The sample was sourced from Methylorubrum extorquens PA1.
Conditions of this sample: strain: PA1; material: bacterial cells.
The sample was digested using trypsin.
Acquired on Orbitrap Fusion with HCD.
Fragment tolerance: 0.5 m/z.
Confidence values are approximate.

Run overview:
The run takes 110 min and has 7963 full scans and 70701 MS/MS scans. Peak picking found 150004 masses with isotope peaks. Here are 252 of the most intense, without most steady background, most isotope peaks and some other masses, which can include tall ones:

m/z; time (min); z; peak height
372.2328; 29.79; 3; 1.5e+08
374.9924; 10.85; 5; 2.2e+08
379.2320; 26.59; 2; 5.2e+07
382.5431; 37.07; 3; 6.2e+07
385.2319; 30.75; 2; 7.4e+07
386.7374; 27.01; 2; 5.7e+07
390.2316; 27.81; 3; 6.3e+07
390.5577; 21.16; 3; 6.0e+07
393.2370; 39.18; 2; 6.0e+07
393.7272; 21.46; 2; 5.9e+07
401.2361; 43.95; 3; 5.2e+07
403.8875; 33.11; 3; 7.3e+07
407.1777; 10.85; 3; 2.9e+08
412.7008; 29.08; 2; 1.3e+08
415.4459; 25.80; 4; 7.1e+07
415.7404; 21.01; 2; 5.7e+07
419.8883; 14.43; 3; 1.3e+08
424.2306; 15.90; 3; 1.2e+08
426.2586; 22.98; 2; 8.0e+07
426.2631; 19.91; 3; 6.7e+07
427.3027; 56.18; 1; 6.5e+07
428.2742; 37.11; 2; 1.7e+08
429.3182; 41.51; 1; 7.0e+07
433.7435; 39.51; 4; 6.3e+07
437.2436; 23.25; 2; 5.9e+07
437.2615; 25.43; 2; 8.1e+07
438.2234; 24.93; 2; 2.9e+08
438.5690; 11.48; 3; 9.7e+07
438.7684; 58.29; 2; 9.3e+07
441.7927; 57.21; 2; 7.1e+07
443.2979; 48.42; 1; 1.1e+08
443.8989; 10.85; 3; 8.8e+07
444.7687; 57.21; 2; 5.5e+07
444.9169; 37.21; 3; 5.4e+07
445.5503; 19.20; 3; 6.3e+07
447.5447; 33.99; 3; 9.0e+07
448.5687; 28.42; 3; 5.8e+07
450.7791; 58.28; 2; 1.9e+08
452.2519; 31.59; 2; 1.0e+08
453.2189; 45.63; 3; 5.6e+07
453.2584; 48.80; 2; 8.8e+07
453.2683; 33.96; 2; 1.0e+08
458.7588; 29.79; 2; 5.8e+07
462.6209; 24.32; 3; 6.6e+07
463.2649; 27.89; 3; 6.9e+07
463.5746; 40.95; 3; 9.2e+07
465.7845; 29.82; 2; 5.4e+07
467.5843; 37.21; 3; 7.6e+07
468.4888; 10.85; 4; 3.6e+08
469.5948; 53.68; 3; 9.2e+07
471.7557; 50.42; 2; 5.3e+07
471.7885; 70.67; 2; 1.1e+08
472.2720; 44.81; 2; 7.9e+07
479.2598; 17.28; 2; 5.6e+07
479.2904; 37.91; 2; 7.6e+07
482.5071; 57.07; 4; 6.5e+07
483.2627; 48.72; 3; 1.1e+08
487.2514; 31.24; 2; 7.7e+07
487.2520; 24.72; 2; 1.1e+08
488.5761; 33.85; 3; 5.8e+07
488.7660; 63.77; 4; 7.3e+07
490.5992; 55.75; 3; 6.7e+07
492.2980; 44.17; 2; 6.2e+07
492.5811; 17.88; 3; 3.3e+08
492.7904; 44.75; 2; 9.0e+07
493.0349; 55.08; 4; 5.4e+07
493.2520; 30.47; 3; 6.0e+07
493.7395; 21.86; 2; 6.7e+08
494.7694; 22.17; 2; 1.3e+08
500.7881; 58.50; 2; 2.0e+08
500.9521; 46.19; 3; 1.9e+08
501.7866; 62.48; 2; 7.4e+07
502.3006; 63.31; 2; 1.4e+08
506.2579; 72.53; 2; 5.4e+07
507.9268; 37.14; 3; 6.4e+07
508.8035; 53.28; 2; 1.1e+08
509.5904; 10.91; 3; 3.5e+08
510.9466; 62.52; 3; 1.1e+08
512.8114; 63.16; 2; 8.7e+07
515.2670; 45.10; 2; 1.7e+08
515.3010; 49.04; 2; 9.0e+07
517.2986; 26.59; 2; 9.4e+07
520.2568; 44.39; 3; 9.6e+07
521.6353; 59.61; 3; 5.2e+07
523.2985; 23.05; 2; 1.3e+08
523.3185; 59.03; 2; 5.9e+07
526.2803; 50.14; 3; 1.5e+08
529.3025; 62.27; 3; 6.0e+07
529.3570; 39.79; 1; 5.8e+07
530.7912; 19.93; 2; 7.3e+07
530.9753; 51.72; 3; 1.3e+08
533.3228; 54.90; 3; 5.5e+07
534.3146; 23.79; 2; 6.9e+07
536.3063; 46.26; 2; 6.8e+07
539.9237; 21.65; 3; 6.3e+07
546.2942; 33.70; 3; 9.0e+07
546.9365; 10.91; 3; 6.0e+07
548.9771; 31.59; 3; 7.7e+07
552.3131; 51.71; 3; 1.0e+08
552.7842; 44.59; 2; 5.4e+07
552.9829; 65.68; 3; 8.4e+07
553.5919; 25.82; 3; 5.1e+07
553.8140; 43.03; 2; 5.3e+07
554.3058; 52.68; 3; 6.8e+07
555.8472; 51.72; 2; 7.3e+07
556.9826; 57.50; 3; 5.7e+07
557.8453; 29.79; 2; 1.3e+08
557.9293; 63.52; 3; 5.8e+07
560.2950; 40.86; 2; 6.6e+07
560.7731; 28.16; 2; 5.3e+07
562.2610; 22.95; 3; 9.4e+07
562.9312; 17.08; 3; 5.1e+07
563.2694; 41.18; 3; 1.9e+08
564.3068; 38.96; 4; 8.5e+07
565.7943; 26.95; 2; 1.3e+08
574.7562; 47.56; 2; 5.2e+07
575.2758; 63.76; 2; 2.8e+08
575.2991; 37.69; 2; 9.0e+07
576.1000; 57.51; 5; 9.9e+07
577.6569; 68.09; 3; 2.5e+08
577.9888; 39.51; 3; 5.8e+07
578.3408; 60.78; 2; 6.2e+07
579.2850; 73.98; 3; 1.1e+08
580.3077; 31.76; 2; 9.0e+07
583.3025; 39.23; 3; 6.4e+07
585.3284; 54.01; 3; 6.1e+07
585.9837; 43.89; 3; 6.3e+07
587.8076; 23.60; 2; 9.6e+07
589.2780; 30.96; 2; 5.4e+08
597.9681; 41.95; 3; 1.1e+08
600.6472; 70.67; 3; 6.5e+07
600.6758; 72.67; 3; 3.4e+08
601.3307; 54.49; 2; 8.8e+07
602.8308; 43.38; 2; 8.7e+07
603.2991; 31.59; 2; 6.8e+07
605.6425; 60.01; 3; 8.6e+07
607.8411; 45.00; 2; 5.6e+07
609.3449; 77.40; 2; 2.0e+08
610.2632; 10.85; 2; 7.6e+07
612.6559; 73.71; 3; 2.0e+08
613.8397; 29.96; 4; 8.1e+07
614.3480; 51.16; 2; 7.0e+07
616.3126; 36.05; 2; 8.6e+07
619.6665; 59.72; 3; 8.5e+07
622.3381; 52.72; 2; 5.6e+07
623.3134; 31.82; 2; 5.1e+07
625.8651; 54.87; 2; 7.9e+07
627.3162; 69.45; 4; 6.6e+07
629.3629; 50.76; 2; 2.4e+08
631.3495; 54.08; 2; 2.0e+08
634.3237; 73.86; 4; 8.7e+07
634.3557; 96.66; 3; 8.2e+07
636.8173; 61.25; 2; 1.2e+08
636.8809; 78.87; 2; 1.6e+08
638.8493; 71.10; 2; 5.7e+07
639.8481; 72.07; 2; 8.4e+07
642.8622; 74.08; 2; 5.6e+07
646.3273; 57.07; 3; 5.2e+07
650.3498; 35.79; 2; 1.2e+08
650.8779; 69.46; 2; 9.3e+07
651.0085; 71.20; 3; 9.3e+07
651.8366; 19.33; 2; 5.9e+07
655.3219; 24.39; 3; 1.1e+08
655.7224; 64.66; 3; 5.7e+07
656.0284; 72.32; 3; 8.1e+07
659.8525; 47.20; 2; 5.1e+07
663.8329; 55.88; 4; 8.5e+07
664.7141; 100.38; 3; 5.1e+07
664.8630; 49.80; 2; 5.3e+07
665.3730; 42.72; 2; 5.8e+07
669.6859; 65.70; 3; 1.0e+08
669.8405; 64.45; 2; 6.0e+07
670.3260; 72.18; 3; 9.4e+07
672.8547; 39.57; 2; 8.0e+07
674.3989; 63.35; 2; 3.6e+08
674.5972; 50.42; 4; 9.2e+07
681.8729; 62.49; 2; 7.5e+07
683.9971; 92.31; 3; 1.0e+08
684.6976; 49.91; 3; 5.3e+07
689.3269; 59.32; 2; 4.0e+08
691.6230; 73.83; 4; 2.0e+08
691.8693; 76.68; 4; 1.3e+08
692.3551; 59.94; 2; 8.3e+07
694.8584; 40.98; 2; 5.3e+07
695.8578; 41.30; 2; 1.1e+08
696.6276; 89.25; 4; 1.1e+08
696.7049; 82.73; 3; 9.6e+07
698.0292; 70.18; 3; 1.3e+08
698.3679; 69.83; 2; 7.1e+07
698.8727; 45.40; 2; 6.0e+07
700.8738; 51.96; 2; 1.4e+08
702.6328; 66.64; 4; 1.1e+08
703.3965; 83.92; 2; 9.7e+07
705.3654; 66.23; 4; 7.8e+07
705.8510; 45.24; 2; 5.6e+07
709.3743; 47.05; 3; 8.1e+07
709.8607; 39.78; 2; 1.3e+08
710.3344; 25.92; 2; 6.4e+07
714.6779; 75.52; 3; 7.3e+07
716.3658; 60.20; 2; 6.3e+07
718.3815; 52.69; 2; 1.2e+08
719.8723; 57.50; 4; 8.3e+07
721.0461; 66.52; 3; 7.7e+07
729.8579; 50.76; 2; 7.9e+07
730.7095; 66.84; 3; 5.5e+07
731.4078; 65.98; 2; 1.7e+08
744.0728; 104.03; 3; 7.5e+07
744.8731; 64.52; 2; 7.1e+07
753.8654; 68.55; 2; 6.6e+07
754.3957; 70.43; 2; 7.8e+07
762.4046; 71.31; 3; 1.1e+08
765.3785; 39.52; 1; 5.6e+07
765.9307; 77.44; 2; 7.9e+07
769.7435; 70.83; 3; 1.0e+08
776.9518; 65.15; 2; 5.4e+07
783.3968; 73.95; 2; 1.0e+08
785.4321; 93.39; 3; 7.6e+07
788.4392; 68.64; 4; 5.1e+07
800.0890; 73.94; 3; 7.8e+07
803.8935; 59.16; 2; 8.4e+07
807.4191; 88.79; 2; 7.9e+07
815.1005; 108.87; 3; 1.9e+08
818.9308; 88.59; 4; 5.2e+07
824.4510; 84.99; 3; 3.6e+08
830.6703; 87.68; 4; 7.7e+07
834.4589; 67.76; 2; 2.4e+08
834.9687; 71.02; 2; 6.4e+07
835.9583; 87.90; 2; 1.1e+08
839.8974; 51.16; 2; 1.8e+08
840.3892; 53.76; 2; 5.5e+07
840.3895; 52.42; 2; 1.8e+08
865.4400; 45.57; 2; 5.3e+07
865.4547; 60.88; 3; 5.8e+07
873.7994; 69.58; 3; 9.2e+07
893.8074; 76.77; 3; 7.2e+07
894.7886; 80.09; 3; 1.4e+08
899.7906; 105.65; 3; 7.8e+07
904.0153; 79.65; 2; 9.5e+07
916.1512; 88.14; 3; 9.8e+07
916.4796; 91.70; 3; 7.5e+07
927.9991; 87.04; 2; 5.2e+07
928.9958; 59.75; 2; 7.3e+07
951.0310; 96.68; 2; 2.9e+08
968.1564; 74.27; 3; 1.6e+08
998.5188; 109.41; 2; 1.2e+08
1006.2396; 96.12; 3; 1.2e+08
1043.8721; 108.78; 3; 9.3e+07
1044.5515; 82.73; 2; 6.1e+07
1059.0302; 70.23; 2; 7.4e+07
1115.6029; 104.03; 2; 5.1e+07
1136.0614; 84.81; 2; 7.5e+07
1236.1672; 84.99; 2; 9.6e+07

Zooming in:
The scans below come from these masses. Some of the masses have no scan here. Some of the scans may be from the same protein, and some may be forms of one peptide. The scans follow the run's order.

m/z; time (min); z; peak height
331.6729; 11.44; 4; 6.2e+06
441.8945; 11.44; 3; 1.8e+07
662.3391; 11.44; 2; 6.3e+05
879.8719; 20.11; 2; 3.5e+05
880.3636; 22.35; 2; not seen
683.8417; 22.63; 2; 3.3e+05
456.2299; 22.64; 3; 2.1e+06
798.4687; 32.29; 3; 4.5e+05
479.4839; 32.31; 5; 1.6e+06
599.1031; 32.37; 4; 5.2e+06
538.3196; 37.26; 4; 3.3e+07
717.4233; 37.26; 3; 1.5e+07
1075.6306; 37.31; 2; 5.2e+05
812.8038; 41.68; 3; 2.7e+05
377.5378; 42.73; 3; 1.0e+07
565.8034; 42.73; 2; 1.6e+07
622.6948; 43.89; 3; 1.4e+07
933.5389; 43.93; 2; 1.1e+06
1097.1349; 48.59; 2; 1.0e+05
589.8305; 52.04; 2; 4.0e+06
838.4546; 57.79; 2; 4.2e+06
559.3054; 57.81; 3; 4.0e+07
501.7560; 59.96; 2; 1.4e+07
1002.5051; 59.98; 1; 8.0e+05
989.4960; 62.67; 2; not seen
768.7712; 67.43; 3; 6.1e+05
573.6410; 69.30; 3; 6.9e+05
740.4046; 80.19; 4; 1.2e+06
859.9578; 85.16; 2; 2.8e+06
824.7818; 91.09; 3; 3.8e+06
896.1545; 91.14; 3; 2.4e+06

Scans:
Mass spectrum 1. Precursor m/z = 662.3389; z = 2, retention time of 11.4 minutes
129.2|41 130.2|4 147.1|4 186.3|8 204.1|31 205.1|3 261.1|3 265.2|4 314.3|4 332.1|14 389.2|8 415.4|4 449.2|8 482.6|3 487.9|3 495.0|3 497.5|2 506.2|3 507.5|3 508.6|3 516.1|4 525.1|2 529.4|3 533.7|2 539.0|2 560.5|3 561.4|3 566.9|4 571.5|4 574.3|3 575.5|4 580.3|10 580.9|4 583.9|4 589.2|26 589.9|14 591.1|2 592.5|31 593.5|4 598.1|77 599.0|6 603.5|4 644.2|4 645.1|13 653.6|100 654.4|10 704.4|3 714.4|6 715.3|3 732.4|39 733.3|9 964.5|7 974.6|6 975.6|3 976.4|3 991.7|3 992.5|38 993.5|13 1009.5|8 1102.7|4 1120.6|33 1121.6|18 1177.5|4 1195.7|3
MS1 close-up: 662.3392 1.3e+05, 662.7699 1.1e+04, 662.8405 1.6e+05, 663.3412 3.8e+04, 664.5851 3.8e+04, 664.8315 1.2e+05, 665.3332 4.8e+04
Annotated peaks: 147.1 [y(1)], 204.1 [y(2)], 332.1 [y(3)], 592.5 [y(5)], 598.1 [y(10)(2+)], 449.2 [b(3)], 506.2 [b(4)], 732.4 [b(6)], 992.5 [b(8)], 1120.6 [b(9)], 129.2 [y(1)-H2O], 186.3 [y(2)-H2O], 314.3 [y(3)-H2O], 574.3 [y(5)-H2O], 714.4 [b(6)-H2O], 1102.7 [b(9)-H2O], 580.3 [b(10)-H2O(2+)], 265.2 [a(2)], 964.5 [a(8)], 653.6 [precursor-H2O(2+)], 593.5 [y(5) isotope], 733.3 [b(6) isotope], 993.5 [b(8) isotope], 1121.6 [b(9) isotope]
Candidates:
#1 EYRGPEPYKGK - 99%

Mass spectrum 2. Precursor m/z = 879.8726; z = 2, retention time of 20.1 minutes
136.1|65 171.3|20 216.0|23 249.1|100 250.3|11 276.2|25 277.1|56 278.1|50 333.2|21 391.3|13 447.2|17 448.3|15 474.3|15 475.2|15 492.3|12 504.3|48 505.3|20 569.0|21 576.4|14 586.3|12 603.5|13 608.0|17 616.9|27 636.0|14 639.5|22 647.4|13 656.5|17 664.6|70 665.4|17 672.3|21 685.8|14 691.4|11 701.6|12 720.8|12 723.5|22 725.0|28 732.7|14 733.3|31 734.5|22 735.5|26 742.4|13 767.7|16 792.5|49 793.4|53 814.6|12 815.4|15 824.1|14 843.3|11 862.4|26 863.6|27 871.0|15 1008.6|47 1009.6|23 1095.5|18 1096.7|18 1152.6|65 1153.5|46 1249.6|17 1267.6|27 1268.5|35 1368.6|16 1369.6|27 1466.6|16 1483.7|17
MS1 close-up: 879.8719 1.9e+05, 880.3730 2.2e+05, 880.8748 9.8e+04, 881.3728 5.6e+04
Annotated peaks: 276.2 [y(2)], 333.2 [y(3)], 447.2 [y(4)], 504.3 [y(5)], 735.5 [y(7)], 792.5 [y(8)], 1008.6 [y(10)], 1152.6 [y(12)], 1267.6 [y(13)], 1368.6 [y(14)], 277.1 [b(2)], 391.3 [b(3)], 492.3 [b(4)], 1483.7 [b(15)], 1249.6 [y(13)-H2O], 474.3 [b(4)-H2O], 475.2 [b(4)-NH3], 733.3 [b(7)-H2O], 863.6 [b(8)-NH3], 1466.6 [b(15)-NH3], 249.1 [a(2)], 723.5 [a(7)], 647.4 [b(6)-NH3 or y(6)-NH3], 664.6 [y(6) or b(6)], 862.4 [b(8)-H2O or y(9)-NH3], 1095.5 [y(11) or b(11)], 871.0 [precursor-H2O(2+)], 136.1 [imm Y], 505.3 [y(5) isotope], 1009.6 [y(10) isotope], 1153.5 [y(12) isotope]
Candidates:
#1 IYNTDGSESGAC(+57.02)GNGTR - 99%

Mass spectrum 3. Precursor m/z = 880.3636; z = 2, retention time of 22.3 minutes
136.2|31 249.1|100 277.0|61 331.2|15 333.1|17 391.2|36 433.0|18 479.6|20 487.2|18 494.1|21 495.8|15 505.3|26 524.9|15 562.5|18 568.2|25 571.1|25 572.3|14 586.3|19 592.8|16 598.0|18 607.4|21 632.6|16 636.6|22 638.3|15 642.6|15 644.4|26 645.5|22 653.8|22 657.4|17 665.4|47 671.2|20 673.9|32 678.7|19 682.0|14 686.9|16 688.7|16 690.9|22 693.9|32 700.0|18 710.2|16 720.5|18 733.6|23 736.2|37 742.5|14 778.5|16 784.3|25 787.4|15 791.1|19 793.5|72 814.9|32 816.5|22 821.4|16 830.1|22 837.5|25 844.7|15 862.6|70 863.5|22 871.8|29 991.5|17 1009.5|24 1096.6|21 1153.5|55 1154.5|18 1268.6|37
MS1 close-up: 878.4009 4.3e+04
Compared with scan 2, the neutral mass is about 0.98 Da heavier. Recurring here: that scan's b(2), b(3) and y(3).
Annotated peaks: 333.1 [y(3)], 505.3 [y(5)], 665.4 [y(6)], 736.2 [y(7)], 793.5 [y(8)], 1009.5 [y(10)], 1096.6 [y(11)], 1153.5 [y(12)], 1268.6 [y(13)], 742.5 [y(15)(2+)], 277.0 [b(2)], 391.2 [b(3)], 607.4 [b(5)], 487.2 [y(5)-H2O], 991.5 [y(10)-H2O], 249.1 [a(2)], 733.6 [b(7)-H2O or y(15)-H2O(2+)], 136.2 [imm Y], 1154.5 [y(12) isotope]
Candidates:
#1 IYNTDGSESGAC(+57.02)GN(+0.98)GTR - 95%

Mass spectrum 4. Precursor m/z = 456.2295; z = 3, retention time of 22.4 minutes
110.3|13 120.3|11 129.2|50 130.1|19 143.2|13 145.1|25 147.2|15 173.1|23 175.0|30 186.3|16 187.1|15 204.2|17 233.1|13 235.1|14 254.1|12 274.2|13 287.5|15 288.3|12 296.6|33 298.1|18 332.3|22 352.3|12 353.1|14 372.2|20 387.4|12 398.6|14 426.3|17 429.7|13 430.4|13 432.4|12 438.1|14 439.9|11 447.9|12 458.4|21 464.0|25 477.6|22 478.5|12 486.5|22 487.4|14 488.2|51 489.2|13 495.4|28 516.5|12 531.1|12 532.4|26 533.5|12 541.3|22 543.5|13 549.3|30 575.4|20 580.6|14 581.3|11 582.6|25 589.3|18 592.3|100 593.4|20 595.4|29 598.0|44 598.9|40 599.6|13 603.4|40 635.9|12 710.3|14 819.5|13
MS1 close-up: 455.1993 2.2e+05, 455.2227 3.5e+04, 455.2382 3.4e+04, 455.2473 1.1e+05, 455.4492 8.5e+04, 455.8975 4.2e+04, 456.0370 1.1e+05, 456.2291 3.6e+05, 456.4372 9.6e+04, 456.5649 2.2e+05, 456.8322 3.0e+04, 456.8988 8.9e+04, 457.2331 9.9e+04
Against scan 1, the neutral mass is about 43.00 Da heavier. Shared peaks include scan 1's y(1), y(2), y(3), y(5) and y(10)(2+). Shifted by that mass: scan 1's b(4) to 549.3.
Annotated peaks: 147.2 [y(1)], 204.2 [y(2)], 332.3 [y(3)], 495.4 [y(4)], 592.3 [y(5)], 296.6 [y(5)(2+)], 516.5 [y(9)(2+)], 598.0 [y(10)(2+)], 173.1 [b(1)], 549.3 [b(4)], 582.6 [b(9)(2+)], 145.1 [a(1)], 593.4 [y(5) isotope]
Candidates:
#1 (+43.01)-EYRGPEPYKGK - 90%

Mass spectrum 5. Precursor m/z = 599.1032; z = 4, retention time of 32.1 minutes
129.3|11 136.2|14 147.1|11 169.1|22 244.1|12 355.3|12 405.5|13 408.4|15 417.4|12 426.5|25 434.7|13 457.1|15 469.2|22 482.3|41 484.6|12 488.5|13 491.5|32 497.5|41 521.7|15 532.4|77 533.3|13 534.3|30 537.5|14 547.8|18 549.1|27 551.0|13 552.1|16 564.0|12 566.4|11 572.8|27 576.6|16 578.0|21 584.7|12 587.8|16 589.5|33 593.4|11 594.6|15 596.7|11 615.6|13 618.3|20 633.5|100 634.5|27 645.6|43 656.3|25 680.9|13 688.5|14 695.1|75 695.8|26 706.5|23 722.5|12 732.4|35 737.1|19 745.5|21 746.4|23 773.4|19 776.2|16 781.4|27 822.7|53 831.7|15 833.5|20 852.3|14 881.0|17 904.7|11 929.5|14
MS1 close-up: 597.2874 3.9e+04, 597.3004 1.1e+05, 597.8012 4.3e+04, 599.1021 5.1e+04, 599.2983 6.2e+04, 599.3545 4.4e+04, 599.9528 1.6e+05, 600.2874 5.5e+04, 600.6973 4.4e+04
Annotated peaks: 147.1 [y(1)], 532.4 [y(5)], 633.5 [y(6)], 732.4 [y(7)], 833.5 [y(8)], 904.7 [y(9)], 244.1 [b(2)], 656.3 [b(6)], 645.6 [b(13)(2+)], 695.1 [b(14)(2+)], 745.5 [b(15)(2+)], 497.5 [b(15)(3+)], 831.7 [b(17)(2+)], 881.0 [b(18)(2+)], 822.7 [b(17)-H2O(2+)], 533.3 [y(5) isotope], 634.5 [y(6) isotope]
Candidates:
#1 SRVGKKPVPVPSGVTATVTGQTVK - 99%

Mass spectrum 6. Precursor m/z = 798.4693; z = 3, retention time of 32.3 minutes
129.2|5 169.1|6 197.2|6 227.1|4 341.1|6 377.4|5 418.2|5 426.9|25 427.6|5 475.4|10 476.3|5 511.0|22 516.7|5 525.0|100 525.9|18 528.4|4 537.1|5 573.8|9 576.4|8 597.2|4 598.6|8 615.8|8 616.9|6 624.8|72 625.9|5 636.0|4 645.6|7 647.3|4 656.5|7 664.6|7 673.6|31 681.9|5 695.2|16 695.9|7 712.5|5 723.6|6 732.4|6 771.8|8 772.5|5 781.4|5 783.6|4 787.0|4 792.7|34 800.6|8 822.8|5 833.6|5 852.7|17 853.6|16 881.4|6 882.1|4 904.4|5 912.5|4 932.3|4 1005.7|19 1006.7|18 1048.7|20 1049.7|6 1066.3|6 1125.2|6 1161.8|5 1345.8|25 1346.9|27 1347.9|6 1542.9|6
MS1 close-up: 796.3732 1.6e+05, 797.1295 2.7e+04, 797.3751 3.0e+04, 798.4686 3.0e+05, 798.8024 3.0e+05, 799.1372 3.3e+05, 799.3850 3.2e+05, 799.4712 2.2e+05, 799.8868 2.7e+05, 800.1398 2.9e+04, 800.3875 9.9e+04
Same neutral mass as scan 5, in a different charge state and at about the same time. The peaks in common include that scan's b(6), b(13)(2+), b(14)(2+), y(7) and y(8).
Annotated peaks: 475.4 [y(4)], 732.4 [y(7)], 833.6 [y(8)], 1005.7 [y(10)], 1161.8 [y(12)], 624.8 [y(13)(2+)], 1345.8 [y(14)], 673.6 [y(14)(2+)], 771.8 [y(16)(2+)], 528.4 [b(5)], 656.5 [b(6)], 377.4 [b(7)(2+)], 852.7 [b(8)], 426.9 [b(8)(2+)], 1048.7 [b(10)], 525.0 [b(10)(2+)], 573.8 [b(11)(2+)], 645.6 [b(13)(2+)], 695.2 [b(14)(2+)], 129.2 [y(1)-H2O], 227.1 [b(2)-NH3], 792.7 [precursor-H2O(3+)], 1049.7 [b(10) isotope], 1346.9 [y(14) isotope]
Candidates:
#1 SRVGKKPVPVPSGVTATVTGQTVK - 99%

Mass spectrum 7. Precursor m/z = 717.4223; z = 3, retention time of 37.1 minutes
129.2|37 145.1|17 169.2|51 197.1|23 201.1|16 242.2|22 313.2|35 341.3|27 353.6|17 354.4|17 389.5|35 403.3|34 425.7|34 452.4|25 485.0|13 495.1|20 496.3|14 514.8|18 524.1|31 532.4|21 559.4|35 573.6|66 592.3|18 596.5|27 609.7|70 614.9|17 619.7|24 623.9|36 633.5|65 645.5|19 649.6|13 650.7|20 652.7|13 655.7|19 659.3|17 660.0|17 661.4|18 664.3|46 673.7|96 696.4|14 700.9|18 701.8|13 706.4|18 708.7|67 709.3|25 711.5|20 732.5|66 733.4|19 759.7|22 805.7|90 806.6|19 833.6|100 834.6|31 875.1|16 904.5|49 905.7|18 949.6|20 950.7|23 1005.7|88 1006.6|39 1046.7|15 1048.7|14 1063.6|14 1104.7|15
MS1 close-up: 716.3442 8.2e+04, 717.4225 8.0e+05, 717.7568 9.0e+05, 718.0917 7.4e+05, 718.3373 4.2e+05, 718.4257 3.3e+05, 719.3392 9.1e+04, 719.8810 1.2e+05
Against scan 5, this peptide measures about 243.14 Da lighter. Recurring here: that scan's y(5), y(6), y(7), y(8) and y(9). Moved by the same mass, divided by the ion's charge: scan 5's b(13)(2+) to 524.1 (b(11)(2+) here), b(14)(2+) to 573.6 (b(12)(2+) here), b(15)(2+) to 623.9 (b(13)(2+) here), b(18)(2+) to 759.7 (b(16)(2+) here).
Annotated peaks: 532.4 [y(5)], 633.5 [y(6)], 732.5 [y(7)], 833.6 [y(8)], 904.5 [y(9)], 1005.7 [y(10)], 1104.7 [y(11)], 673.7 [y(14)(2+)], 805.7 [b(8)], 403.3 [b(8)(2+)], 1046.7 [b(11)], 524.1 [b(11)(2+)], 573.6 [b(12)(2+)], 623.9 [b(13)(2+)], 759.7 [b(16)(2+)], 559.4 [b(18)(3+)], 614.9 [b(13)-H2O(2+)], 129.2 [a(2) or y(1)-H2O], 711.5 [precursor-H2O(3+)], 733.4 [y(7) isotope], 806.6 [b(8) isotope], 834.6 [y(8) isotope], 905.7 [y(9) isotope], 1006.6 [y(10) isotope]
Candidates:
#1 VGKKPVPVPSGVTATVTGQTVK - 99%

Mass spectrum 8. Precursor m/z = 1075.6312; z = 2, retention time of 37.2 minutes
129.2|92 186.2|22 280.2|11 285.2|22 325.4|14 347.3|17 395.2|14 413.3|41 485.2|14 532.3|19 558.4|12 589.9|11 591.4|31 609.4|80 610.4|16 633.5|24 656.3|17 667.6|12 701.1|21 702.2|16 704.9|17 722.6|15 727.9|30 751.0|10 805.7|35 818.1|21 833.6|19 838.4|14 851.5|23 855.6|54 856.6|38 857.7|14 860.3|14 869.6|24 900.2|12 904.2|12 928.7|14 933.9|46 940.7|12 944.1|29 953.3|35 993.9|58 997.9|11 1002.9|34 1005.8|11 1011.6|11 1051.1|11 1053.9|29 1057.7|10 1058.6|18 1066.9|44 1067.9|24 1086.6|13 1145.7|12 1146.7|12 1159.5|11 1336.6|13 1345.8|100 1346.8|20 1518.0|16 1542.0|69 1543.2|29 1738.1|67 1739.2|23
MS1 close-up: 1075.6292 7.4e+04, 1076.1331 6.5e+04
Same neutral mass as scan 7, in a different charge state and at about the same time. Shared peaks include that scan's b(8), y(5), y(6), y(8) and y(10).
Annotated peaks: 347.3 [y(3)], 532.3 [y(5)], 633.5 [y(6)], 833.6 [y(8)], 1005.8 [y(10)], 1345.8 [y(14)], 1542.0 [y(16)], 1738.1 [y(18)], 869.6 [y(18)(2+)], 933.9 [y(19)(2+)], 997.9 [y(20)(2+)], 285.2 [b(3)], 413.3 [b(4)], 609.4 [b(6)], 805.7 [b(8)], 1145.7 [b(12)], 1518.0 [b(16)], 953.3 [b(20)(2+)], 1002.9 [b(21)(2+)], 1086.6 [y(11)-H2O], 395.2 [b(4)-H2O], 591.4 [b(6)-H2O], 129.2 [a(2)], 1066.9 [precursor-H2O(2+)], 610.4 [b(6) isotope], 1346.8 [y(14) isotope], 1739.2 [y(18) isotope]
Candidates:
#1 VGKKPVPVPSGVTATVTGQTVK - 99%

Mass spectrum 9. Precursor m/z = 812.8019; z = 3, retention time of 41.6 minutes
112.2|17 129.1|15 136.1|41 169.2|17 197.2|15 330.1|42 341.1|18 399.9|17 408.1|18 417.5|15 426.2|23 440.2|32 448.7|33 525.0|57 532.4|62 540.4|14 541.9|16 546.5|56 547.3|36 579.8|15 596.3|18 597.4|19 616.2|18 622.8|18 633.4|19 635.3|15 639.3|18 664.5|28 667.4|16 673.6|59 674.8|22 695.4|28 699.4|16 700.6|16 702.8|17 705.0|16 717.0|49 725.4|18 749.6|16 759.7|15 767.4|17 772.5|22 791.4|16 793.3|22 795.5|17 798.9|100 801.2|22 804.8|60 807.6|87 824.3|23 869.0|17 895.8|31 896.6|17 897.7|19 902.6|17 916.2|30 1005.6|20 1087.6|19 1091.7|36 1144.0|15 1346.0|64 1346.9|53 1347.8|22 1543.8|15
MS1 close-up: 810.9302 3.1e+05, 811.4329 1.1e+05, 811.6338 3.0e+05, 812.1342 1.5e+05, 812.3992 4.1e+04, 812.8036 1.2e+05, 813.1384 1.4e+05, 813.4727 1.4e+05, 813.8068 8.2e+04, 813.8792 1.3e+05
Annotated peaks: 532.4 [y(5)], 633.4 [y(6)], 417.5 [y(8)(2+)], 1005.6 [y(10)], 1346.0 [y(14)], 673.6 [y(14)(2+)], 622.8 [y(19)(3+)], 699.4 [b(6)], 895.8 [b(8)], 448.7 [b(8)(2+)], 1091.7 [b(10)], 546.5 [b(10)(2+)], 667.4 [b(13)(2+)], 767.4 [b(15)(2+)], 902.6 [b(18)(2+)], 129.1 [y(1)-H2O], 664.5 [y(14)-H2O(2+)], 426.2 [b(12)(3+) or b(4)-NH3], 896.6 [b(8) isotope], 1346.9 [y(14) isotope]
Candidates:
#1 (+43.01)-SRVGKKPVPVPSGVTATVTGQTVK - 15%
#2 SRVGKK(+43.01)PVPVPSGVTATVTGQTVK - 10%
#3 SRVGK(+43.01)KPVPVPSGVTATVTGQTVK - 10%
Localization is not certain.

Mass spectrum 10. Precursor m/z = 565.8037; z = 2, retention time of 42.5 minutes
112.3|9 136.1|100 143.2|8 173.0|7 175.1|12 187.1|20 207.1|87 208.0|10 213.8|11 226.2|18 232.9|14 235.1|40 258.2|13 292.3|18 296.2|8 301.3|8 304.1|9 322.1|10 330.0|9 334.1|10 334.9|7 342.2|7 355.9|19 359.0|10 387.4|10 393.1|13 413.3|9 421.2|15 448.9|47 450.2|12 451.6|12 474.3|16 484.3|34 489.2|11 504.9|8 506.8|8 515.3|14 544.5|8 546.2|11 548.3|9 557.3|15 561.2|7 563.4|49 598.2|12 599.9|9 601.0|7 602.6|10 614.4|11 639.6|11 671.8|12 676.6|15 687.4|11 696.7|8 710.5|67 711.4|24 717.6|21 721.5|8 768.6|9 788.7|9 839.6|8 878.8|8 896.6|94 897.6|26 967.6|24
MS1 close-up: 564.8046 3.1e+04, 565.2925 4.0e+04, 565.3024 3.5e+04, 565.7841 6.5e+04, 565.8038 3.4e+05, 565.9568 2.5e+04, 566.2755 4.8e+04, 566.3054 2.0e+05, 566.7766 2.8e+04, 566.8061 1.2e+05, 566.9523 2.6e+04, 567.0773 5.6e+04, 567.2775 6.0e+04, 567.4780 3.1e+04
Annotated peaks: 450.2 [y(3)], 563.4 [y(4)], 710.5 [y(5)], 355.9 [y(5)(2+)], 839.6 [y(6)], 896.6 [y(7)], 448.9 [y(7)(2+)], 967.6 [y(8)], 484.3 [y(8)(2+)], 235.1 [b(2)], 292.3 [b(3)], 421.2 [b(4)], 207.1 [a(2)], 711.4 [y(5) isotope], 897.6 [y(7) isotope]
Candidates:
#1 YAGEFIFRK - 99%

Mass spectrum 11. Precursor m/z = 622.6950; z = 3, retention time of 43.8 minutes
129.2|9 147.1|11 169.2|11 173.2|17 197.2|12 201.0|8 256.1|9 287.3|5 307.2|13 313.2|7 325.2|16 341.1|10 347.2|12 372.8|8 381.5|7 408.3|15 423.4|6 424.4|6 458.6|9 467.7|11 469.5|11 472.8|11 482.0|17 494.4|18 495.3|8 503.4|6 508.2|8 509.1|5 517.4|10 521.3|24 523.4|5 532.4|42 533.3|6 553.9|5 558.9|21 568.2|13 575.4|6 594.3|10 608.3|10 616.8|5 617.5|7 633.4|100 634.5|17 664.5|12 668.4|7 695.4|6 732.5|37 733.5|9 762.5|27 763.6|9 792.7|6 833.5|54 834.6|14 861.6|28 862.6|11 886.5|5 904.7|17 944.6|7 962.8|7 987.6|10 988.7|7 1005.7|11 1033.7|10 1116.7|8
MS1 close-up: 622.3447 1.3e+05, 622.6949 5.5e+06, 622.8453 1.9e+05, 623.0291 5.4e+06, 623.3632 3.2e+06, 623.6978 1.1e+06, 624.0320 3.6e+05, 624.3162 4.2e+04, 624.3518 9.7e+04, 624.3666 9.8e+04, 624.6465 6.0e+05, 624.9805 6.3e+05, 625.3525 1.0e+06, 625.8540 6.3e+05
Relative to scan 7, this peptide measures about 284.18 Da lighter. The peaks in common include that scan's y(5), y(6), y(7), y(8), y(9) and y(10). Moved by the same mass, divided by the ion's charge: that scan's b(8) to 521.3 (b(5) here), b(11) to 762.5 (b(8) here), b(13)(2+) to 482.0 (b(10)(2+) here), b(16)(2+) to 617.5 (b(13)(2+) here).
Annotated peaks: 147.1 [y(1)], 347.2 [y(3)], 532.4 [y(5)], 633.4 [y(6)], 732.5 [y(7)], 833.5 [y(8)], 904.7 [y(9)], 1005.7 [y(10)], 325.2 [b(3)], 521.3 [b(5)], 762.5 [b(8)], 861.6 [b(9)], 482.0 [b(10)(2+)], 1033.7 [b(11)], 517.4 [b(11)(2+)], 568.2 [b(12)(2+)], 617.5 [b(13)(2+)], 129.2 [y(1)-H2O], 886.5 [y(9)-H2O], 987.6 [y(10)-H2O], 494.4 [y(10)-H2O(2+)], 664.5 [y(14)-H2O(2+)], 307.2 [b(3)-H2O], 944.6 [b(10)-H2O], 472.8 [b(10)-H2O(2+)], 1116.7 [b(12)-H2O], 558.9 [b(12)-H2O(2+)], 533.3 [y(5) isotope], 634.5 [y(6) isotope], 733.5 [y(7) isotope], 763.6 [b(8) isotope], 834.6 [y(8) isotope], 862.6 [b(9) isotope], 988.7 [y(10)-H2O isotope]
Candidates:
#1 KPVPVPSGVTATVTGQTVK - 99%

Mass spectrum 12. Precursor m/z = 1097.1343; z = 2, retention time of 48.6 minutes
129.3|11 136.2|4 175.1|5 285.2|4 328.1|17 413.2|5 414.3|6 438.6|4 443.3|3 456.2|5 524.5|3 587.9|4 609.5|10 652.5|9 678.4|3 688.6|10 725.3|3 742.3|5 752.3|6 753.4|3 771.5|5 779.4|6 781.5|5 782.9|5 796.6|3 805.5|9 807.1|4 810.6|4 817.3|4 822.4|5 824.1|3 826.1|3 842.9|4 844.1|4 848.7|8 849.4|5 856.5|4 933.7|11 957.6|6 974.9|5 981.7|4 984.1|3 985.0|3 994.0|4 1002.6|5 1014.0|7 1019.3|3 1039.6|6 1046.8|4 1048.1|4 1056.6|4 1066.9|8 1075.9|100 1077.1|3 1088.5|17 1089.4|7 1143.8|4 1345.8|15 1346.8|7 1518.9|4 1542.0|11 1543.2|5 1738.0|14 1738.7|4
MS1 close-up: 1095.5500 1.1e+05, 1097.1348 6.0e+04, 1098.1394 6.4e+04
Annotated peaks: -
Candidates: no peptide assigned

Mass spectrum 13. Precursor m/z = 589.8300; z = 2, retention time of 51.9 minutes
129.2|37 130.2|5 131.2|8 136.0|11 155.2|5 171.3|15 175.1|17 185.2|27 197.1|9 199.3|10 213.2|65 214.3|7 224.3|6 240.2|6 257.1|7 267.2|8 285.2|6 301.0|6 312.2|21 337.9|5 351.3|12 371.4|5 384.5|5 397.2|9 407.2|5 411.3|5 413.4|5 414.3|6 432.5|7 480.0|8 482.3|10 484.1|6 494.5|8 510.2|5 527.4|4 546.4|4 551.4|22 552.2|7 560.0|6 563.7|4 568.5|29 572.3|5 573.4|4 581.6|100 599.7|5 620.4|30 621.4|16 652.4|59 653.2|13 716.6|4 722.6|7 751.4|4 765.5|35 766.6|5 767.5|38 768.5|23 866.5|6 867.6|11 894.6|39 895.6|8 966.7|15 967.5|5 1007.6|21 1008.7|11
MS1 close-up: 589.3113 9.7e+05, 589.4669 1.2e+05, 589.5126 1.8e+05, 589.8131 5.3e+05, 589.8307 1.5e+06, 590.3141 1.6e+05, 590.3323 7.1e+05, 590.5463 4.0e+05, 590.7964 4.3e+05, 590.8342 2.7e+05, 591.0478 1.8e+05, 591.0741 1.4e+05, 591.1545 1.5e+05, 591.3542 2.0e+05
Annotated peaks: 175.1 [y(1)], 551.4 [y(5)], 652.4 [y(6)], 765.5 [y(7)], 894.6 [y(8)], 1007.6 [y(9)], 285.2 [b(2)], 414.3 [b(3)], 527.4 [b(4)], 267.2 [b(2)-H2O], 397.2 [b(3)-NH3], 767.5 [b(7)-NH3], 136.0 [imm Y], 552.2 [y(5) isotope], 653.2 [y(6) isotope], 768.5 [b(7)-NH3 isotope], 895.6 [y(8) isotope], 1008.7 [y(9) isotope]
Candidates:
#1 (+43.01)-KLEITGVGYR - 80%

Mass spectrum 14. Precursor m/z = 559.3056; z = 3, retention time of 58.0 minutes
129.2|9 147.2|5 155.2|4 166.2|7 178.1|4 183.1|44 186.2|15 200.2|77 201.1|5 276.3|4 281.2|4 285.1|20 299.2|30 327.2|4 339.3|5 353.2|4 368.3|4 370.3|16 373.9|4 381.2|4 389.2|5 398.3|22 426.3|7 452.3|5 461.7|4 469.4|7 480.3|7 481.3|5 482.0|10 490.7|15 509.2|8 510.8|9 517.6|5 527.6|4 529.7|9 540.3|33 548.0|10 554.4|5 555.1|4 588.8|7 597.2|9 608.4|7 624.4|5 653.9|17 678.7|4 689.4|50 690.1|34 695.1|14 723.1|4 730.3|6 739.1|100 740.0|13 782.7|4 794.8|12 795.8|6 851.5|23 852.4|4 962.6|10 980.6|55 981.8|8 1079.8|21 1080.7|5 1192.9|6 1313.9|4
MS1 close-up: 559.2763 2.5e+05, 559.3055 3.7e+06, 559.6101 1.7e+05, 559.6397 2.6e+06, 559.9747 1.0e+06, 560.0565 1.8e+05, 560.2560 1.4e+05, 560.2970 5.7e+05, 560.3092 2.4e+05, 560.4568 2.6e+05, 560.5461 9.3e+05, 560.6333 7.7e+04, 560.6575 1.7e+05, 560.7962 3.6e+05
Annotated peaks: 147.2 [y(1)], 276.3 [y(2)], 480.3 [y(4)], 608.4 [y(5)], 851.5 [y(8)], 426.3 [y(8)(2+)], 980.6 [y(9)], 490.7 [y(9)(2+)], 1079.8 [y(10)], 540.3 [y(10)(2+)], 1192.9 [y(11)], 597.2 [y(11)(2+)], 653.9 [y(12)(2+)], 689.4 [y(13)(2+)], 739.1 [y(14)(2+)], 200.2 [b(2)], 299.2 [b(3)], 370.3 [b(4)], 129.2 [y(1)-H2O], 962.6 [y(9)-H2O], 482.0 [y(9)-H2O(2+)], 183.1 [b(2)-NH3], 281.2 [b(3)-H2O], 353.2 [b(4)-NH3], 852.4 [y(8) isotope], 1080.7 [y(10) isotope]
Candidates:
#1 AQVANLVEGVSKGFEK - 99%

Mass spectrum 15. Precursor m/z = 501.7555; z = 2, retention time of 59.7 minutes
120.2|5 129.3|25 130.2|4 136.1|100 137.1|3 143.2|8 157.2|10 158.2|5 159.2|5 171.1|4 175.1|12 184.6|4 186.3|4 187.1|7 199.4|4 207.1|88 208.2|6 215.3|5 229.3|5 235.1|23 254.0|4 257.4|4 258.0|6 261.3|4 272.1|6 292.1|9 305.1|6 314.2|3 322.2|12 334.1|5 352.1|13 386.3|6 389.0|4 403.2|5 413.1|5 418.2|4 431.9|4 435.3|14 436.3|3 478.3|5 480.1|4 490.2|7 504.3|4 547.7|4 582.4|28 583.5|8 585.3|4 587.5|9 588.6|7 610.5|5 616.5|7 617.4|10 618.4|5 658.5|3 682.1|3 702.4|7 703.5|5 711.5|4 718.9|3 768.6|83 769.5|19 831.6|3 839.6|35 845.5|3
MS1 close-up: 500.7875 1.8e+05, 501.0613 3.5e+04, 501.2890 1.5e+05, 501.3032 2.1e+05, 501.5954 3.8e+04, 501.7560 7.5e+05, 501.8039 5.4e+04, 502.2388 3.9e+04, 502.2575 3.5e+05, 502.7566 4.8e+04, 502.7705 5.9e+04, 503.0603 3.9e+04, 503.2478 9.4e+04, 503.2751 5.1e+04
Compared with scan 10, the neutral mass is about 128.10 Da lighter. Recurring here: scan 10's b(2) and b(3). Shifted by that mass: that scan's y(3) to 322.2 (y(2) here), y(4) to 435.3 (y(3) here), y(5) to 582.4 (y(4) here), y(7) to 768.6 (y(6) here), y(8) to 839.6 (y(7) here).
Annotated peaks: 175.1 [y(1)], 322.2 [y(2)], 435.3 [y(3)], 582.4 [y(4)], 768.6 [y(6)], 839.6 [y(7)], 235.1 [b(2)], 292.1 [b(3)], 157.2 [y(1)-H2O], 418.2 [y(3)-NH3], 403.2 [b(4)-H2O], 207.1 [a(2)], 120.2 [imm F], 436.3 [y(3) isotope], 583.5 [y(4) isotope], 769.5 [y(6) isotope]
Candidates:
#1 YAGEFIFR - 99%

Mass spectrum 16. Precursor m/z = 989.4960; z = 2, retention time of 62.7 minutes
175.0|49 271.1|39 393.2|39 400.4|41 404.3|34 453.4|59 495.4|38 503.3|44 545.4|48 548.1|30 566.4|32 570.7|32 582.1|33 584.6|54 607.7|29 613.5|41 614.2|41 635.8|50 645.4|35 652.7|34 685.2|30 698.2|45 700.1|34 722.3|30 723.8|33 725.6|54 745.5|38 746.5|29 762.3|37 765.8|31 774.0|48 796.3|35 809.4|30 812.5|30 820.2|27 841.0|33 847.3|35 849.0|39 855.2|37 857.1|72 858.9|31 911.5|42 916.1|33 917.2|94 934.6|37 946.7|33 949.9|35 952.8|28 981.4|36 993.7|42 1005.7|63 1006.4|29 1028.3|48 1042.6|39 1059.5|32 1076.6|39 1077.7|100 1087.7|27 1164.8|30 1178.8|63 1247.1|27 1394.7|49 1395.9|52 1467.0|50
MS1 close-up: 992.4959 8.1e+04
Annotated peaks: 175.0 [y(1)], 404.3 [y(4)], 503.3 [y(5)], 934.6 [y(9)], 1005.7 [y(10)], 1076.6 [y(11)], 1394.7 [y(14)], 698.2 [y(14)(2+)], 400.4 [b(5)], 495.4 [b(6)-H2O], 566.4 [b(7)-H2O], 1395.9 [y(14) isotope]
Candidates:
#1 GAGLTLAC(+57.02)GTAAC(+57.02)ATVVAASR - 90%

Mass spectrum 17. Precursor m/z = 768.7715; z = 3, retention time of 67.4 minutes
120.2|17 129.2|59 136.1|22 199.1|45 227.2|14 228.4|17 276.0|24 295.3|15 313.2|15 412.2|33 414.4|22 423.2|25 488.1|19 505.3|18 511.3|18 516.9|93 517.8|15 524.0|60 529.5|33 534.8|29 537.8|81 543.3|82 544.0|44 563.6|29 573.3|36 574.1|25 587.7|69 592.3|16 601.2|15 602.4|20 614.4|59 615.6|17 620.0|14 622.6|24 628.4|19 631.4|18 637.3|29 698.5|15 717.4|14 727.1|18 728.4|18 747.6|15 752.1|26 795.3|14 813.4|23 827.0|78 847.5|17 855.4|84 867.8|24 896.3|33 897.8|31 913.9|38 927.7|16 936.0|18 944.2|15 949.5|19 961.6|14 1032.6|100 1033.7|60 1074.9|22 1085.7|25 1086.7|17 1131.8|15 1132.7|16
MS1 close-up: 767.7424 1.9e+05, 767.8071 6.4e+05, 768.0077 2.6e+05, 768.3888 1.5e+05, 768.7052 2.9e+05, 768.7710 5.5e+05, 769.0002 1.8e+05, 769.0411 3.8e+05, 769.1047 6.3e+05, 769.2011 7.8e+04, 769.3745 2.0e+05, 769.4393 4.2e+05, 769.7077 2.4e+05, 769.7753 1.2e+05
Annotated peaks: 423.2 [y(3)], 1032.6 [y(9)], 516.9 [y(9)(2+)], 1131.8 [y(10)], 537.8 [b(10)(2+)], 587.7 [b(11)(2+)], 637.3 [b(12)(2+)], 129.2 [y(1)-H2O], 505.3 [y(4)-NH3], 120.2 [imm F], 1033.7 [y(9) isotope]
Candidates:
#1 VKGSKGELQFVVPSQVVVEFK - 90%

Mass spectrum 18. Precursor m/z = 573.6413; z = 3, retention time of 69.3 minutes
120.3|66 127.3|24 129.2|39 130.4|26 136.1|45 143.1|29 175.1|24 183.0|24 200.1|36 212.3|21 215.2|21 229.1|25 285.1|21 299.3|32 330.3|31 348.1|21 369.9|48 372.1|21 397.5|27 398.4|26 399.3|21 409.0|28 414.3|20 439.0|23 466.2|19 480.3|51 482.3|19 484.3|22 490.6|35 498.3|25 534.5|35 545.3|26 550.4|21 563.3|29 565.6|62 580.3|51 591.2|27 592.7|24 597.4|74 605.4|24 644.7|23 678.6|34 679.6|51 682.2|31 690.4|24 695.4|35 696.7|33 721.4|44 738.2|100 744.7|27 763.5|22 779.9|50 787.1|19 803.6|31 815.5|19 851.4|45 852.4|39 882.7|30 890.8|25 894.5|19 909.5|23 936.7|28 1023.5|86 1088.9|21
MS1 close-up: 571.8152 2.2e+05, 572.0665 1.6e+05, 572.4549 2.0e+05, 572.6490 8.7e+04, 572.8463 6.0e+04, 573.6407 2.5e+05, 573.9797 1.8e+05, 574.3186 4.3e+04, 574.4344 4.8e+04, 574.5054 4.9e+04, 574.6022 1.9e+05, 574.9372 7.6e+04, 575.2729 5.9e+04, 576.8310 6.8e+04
Against scan 14, this peptide measures about 43.01 Da heavier. The peaks in common include that scan's b(2) and y(4). Shifted by that mass: that scan's y(8) to 894.5, y(9) to 1023.5.
Annotated peaks: 212.3 [y(3)(2+)], 480.3 [y(4)], 738.2 [y(6)], 369.9 [y(6)(2+)], 894.5 [y(8)], 1023.5 [y(9)], 550.4 [y(15)(3+)], 200.1 [b(2)], 484.3 [b(5)], 597.4 [b(6)], 882.7 [b(9)], 787.1 [b(15)(2+)], 129.2 [y(1)-H2O], 439.0 [y(8)-H2O(2+)], 183.0 [b(2)-NH3], 466.2 [b(5)-H2O], 120.3 [imm F]
Candidates:
#1 AQVANLVEGVSK(+43.01)GFEK - 80%

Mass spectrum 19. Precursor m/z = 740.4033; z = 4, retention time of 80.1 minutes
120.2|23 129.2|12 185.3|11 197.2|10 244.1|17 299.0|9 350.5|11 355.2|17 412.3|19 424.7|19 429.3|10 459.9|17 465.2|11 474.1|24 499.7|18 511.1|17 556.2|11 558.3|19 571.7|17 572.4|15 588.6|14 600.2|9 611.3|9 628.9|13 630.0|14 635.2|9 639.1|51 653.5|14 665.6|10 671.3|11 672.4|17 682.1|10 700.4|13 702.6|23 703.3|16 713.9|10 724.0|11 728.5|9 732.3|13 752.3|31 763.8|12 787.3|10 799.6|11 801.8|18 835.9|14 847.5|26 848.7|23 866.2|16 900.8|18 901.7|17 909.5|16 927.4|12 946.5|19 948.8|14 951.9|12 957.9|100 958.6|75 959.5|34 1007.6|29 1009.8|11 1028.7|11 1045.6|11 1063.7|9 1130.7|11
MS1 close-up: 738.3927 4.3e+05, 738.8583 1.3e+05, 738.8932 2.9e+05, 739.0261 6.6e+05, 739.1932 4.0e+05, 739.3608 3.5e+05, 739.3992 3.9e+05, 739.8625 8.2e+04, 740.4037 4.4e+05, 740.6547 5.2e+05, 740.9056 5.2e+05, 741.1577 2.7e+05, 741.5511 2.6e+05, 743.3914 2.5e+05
Annotated peaks: 244.1 [y(2)], 558.3 [y(5)], 728.5 [y(7)], 1028.7 [y(10)], 588.6 [y(11)(2+)], 702.6 [y(13)(2+)], 752.3 [y(14)(2+)], 957.9 [y(18)(2+)], 639.1 [y(18)(3+)], 700.4 [b(7)], 847.5 [b(8)], 946.5 [b(9)], 1045.6 [b(10)], 129.2 [y(1)-H2O], 355.2 [y(3)-NH3], 120.2 [imm F]
Candidates:
#1 GSKGELQFVVPSQVVVEFKDGAVSVQPK - 99%

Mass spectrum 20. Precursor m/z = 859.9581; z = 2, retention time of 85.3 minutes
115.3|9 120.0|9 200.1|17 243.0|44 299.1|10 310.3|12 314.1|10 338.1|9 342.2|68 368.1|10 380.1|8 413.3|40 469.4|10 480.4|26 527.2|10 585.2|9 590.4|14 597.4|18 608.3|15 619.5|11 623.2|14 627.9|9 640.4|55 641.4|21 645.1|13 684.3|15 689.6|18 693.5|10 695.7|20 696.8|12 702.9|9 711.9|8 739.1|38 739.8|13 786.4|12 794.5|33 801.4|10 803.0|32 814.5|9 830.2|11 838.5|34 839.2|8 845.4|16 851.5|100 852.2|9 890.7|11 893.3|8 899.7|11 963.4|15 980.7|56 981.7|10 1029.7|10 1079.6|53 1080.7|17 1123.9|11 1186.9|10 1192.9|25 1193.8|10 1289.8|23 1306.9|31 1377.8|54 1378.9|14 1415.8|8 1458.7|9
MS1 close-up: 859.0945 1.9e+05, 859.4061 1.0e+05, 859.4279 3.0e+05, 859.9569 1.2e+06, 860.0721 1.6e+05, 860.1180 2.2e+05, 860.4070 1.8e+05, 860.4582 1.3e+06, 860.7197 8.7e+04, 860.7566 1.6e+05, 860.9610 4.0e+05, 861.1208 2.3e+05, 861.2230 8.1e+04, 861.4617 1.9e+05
Relative to scan 14, this peptide measures about 43.01 Da heavier. The peaks in common include that scan's y(4), y(5), y(8), y(9), y(10), y(11), y(13)(2+) and y(14)(2+). Moved by the same mass: that scan's b(2) to 243.0, b(3) to 342.2, b(4) to 413.3.
Annotated peaks: 480.4 [y(4)], 608.3 [y(5)], 794.5 [y(7)], 851.5 [y(8)], 980.7 [y(9)], 1079.6 [y(10)], 1192.9 [y(11)], 1306.9 [y(12)], 1377.8 [y(13)], 689.6 [y(13)(2+)], 739.1 [y(14)(2+)], 803.0 [y(15)(2+)], 115.3 [b(1)], 243.0 [b(2)], 342.2 [b(3)], 413.3 [b(4)], 527.2 [b(5)], 640.4 [b(6)], 590.4 [y(5)-H2O], 1289.8 [y(12)-NH3], 623.2 [b(6)-NH3], 314.1 [a(3)], 120.0 [imm F], 641.4 [b(6) isotope], 981.7 [y(9) isotope], 1080.7 [y(10) isotope], 1193.8 [y(11) isotope], 1378.9 [y(13) isotope]
Candidates:
#1 (+43.01)-AQVANLVEGVSKGFEK - 90%

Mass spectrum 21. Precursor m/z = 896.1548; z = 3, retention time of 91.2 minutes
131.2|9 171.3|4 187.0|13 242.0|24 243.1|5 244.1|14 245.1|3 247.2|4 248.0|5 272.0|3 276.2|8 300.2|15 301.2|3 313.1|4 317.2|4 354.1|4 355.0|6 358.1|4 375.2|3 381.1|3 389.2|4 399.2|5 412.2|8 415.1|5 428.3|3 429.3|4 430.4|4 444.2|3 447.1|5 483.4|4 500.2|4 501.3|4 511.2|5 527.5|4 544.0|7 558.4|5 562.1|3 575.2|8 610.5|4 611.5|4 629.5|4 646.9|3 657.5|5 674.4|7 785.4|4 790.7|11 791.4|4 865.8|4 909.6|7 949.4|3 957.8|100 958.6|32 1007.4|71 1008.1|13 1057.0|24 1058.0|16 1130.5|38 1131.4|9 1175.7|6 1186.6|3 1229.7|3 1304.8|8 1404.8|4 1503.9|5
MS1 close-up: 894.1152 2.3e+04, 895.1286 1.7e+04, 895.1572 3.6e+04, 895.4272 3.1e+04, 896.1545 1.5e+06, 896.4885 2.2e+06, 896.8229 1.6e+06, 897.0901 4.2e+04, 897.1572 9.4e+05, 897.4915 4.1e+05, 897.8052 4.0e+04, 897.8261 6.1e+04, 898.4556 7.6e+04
Compared with scan 19, this peptide measures about 272.14 Da lighter. Recurring here: scan 19's y(2), y(5) and y(18)(2+). Shifted by that mass: scan 19's b(7) to 428.3 (b(4) here), b(8) to 575.2 (b(5) here), b(9) to 674.4 (b(6) here).
Annotated peaks: 244.1 [y(2)], 558.4 [y(5)], 657.5 [y(6)], 785.4 [y(8)], 1175.7 [y(11)], 1304.8 [y(12)], 865.8 [y(16)(2+)], 957.8 [y(18)(2+)], 1007.4 [y(19)(2+)], 1057.0 [y(20)(2+)], 1130.5 [y(21)(2+)], 187.0 [b(2)], 300.2 [b(3)], 428.3 [b(4)], 575.2 [b(5)], 674.4 [b(6)], 790.7 [y(22)-H2O(3+)]
Candidates:
#1 GELQFVVPSQVVVEFKDGAVSVQPK - 98%

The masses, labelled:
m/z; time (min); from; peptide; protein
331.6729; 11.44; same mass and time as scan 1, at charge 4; EYRGPEPYKGK; rplF
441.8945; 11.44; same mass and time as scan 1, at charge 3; EYRGPEPYKGK; rplF
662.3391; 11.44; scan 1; EYRGPEPYKGK; rplF
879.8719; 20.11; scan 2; IYNTDGSESGAC(+57.02)GNGTR; dapF
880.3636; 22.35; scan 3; IYNTDGSESGAC(+57.02)GN(+0.98)GTR; dapF
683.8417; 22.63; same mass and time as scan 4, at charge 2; (+43.01)-EYRGPEPYKGK; rplF
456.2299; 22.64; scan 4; (+43.01)-EYRGPEPYKGK; rplF
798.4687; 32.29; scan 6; SRVGKKPVPVPSGVTATVTGQTVK; rplF
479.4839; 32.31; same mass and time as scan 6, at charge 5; SRVGKKPVPVPSGVTATVTGQTVK; rplF
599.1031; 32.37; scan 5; SRVGKKPVPVPSGVTATVTGQTVK; rplF
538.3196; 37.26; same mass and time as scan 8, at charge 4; VGKKPVPVPSGVTATVTGQTVK; rplF
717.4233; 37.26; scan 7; VGKKPVPVPSGVTATVTGQTVK; rplF
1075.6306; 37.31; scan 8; VGKKPVPVPSGVTATVTGQTVK; rplF
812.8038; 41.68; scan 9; (+43.01)-SRVGKKPVPVPSGVTATVTGQTVK (only a guess); rplF, if the peptide is right
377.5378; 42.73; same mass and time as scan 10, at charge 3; YAGEFIFRK; rplF
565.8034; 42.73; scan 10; YAGEFIFRK; rplF
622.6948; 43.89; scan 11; KPVPVPSGVTATVTGQTVK; rplF
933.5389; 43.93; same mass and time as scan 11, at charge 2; KPVPVPSGVTATVTGQTVK; rplF
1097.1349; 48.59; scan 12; unlabelled; -
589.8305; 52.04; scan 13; (+43.01)-KLEITGVGYR (uncertain); rplF, if the peptide is right
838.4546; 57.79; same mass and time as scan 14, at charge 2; AQVANLVEGVSKGFEK; rplF
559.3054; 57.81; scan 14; AQVANLVEGVSKGFEK; rplF
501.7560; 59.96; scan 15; YAGEFIFR; rplF
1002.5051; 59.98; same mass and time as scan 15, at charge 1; YAGEFIFR; rplF
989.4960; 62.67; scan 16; GAGLTLAC(+57.02)GTAAC(+57.02)ATVVAASR; dapF
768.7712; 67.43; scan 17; VKGSKGELQFVVPSQVVVEFK; rplF
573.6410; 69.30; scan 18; AQVANLVEGVSK(+43.01)GFEK (uncertain); rplF, if the peptide is right
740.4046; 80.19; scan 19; GSKGELQFVVPSQVVVEFKDGAVSVQPK; rplF
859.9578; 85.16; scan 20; (+43.01)-AQVANLVEGVSKGFEK; rplF
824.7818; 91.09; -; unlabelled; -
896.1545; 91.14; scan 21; GELQFVVPSQVVVEFKDGAVSVQPK; rplF

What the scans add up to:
- Scans 1, 4, 5, 6, 7, 8, 10, 11, 14, 15, 17, 19, 20 and 21: 10 peptides of Large ribosomal subunit protein uL6 (rplF, A9W4S5, Methylorubrum extorquens). These scans cover residues 2-55, 70-85, 150-160 and 164-172 of its 177 residues. Scans 9, 13 and 18 may belong here too.
- Scans 2, 3 and 16: 2 peptides of Diaminopimelate epimerase (dapF, A9W6A5, Methylorubrum extorquens). These scans cover residues 67-83 and 225-245 of its 296 residues.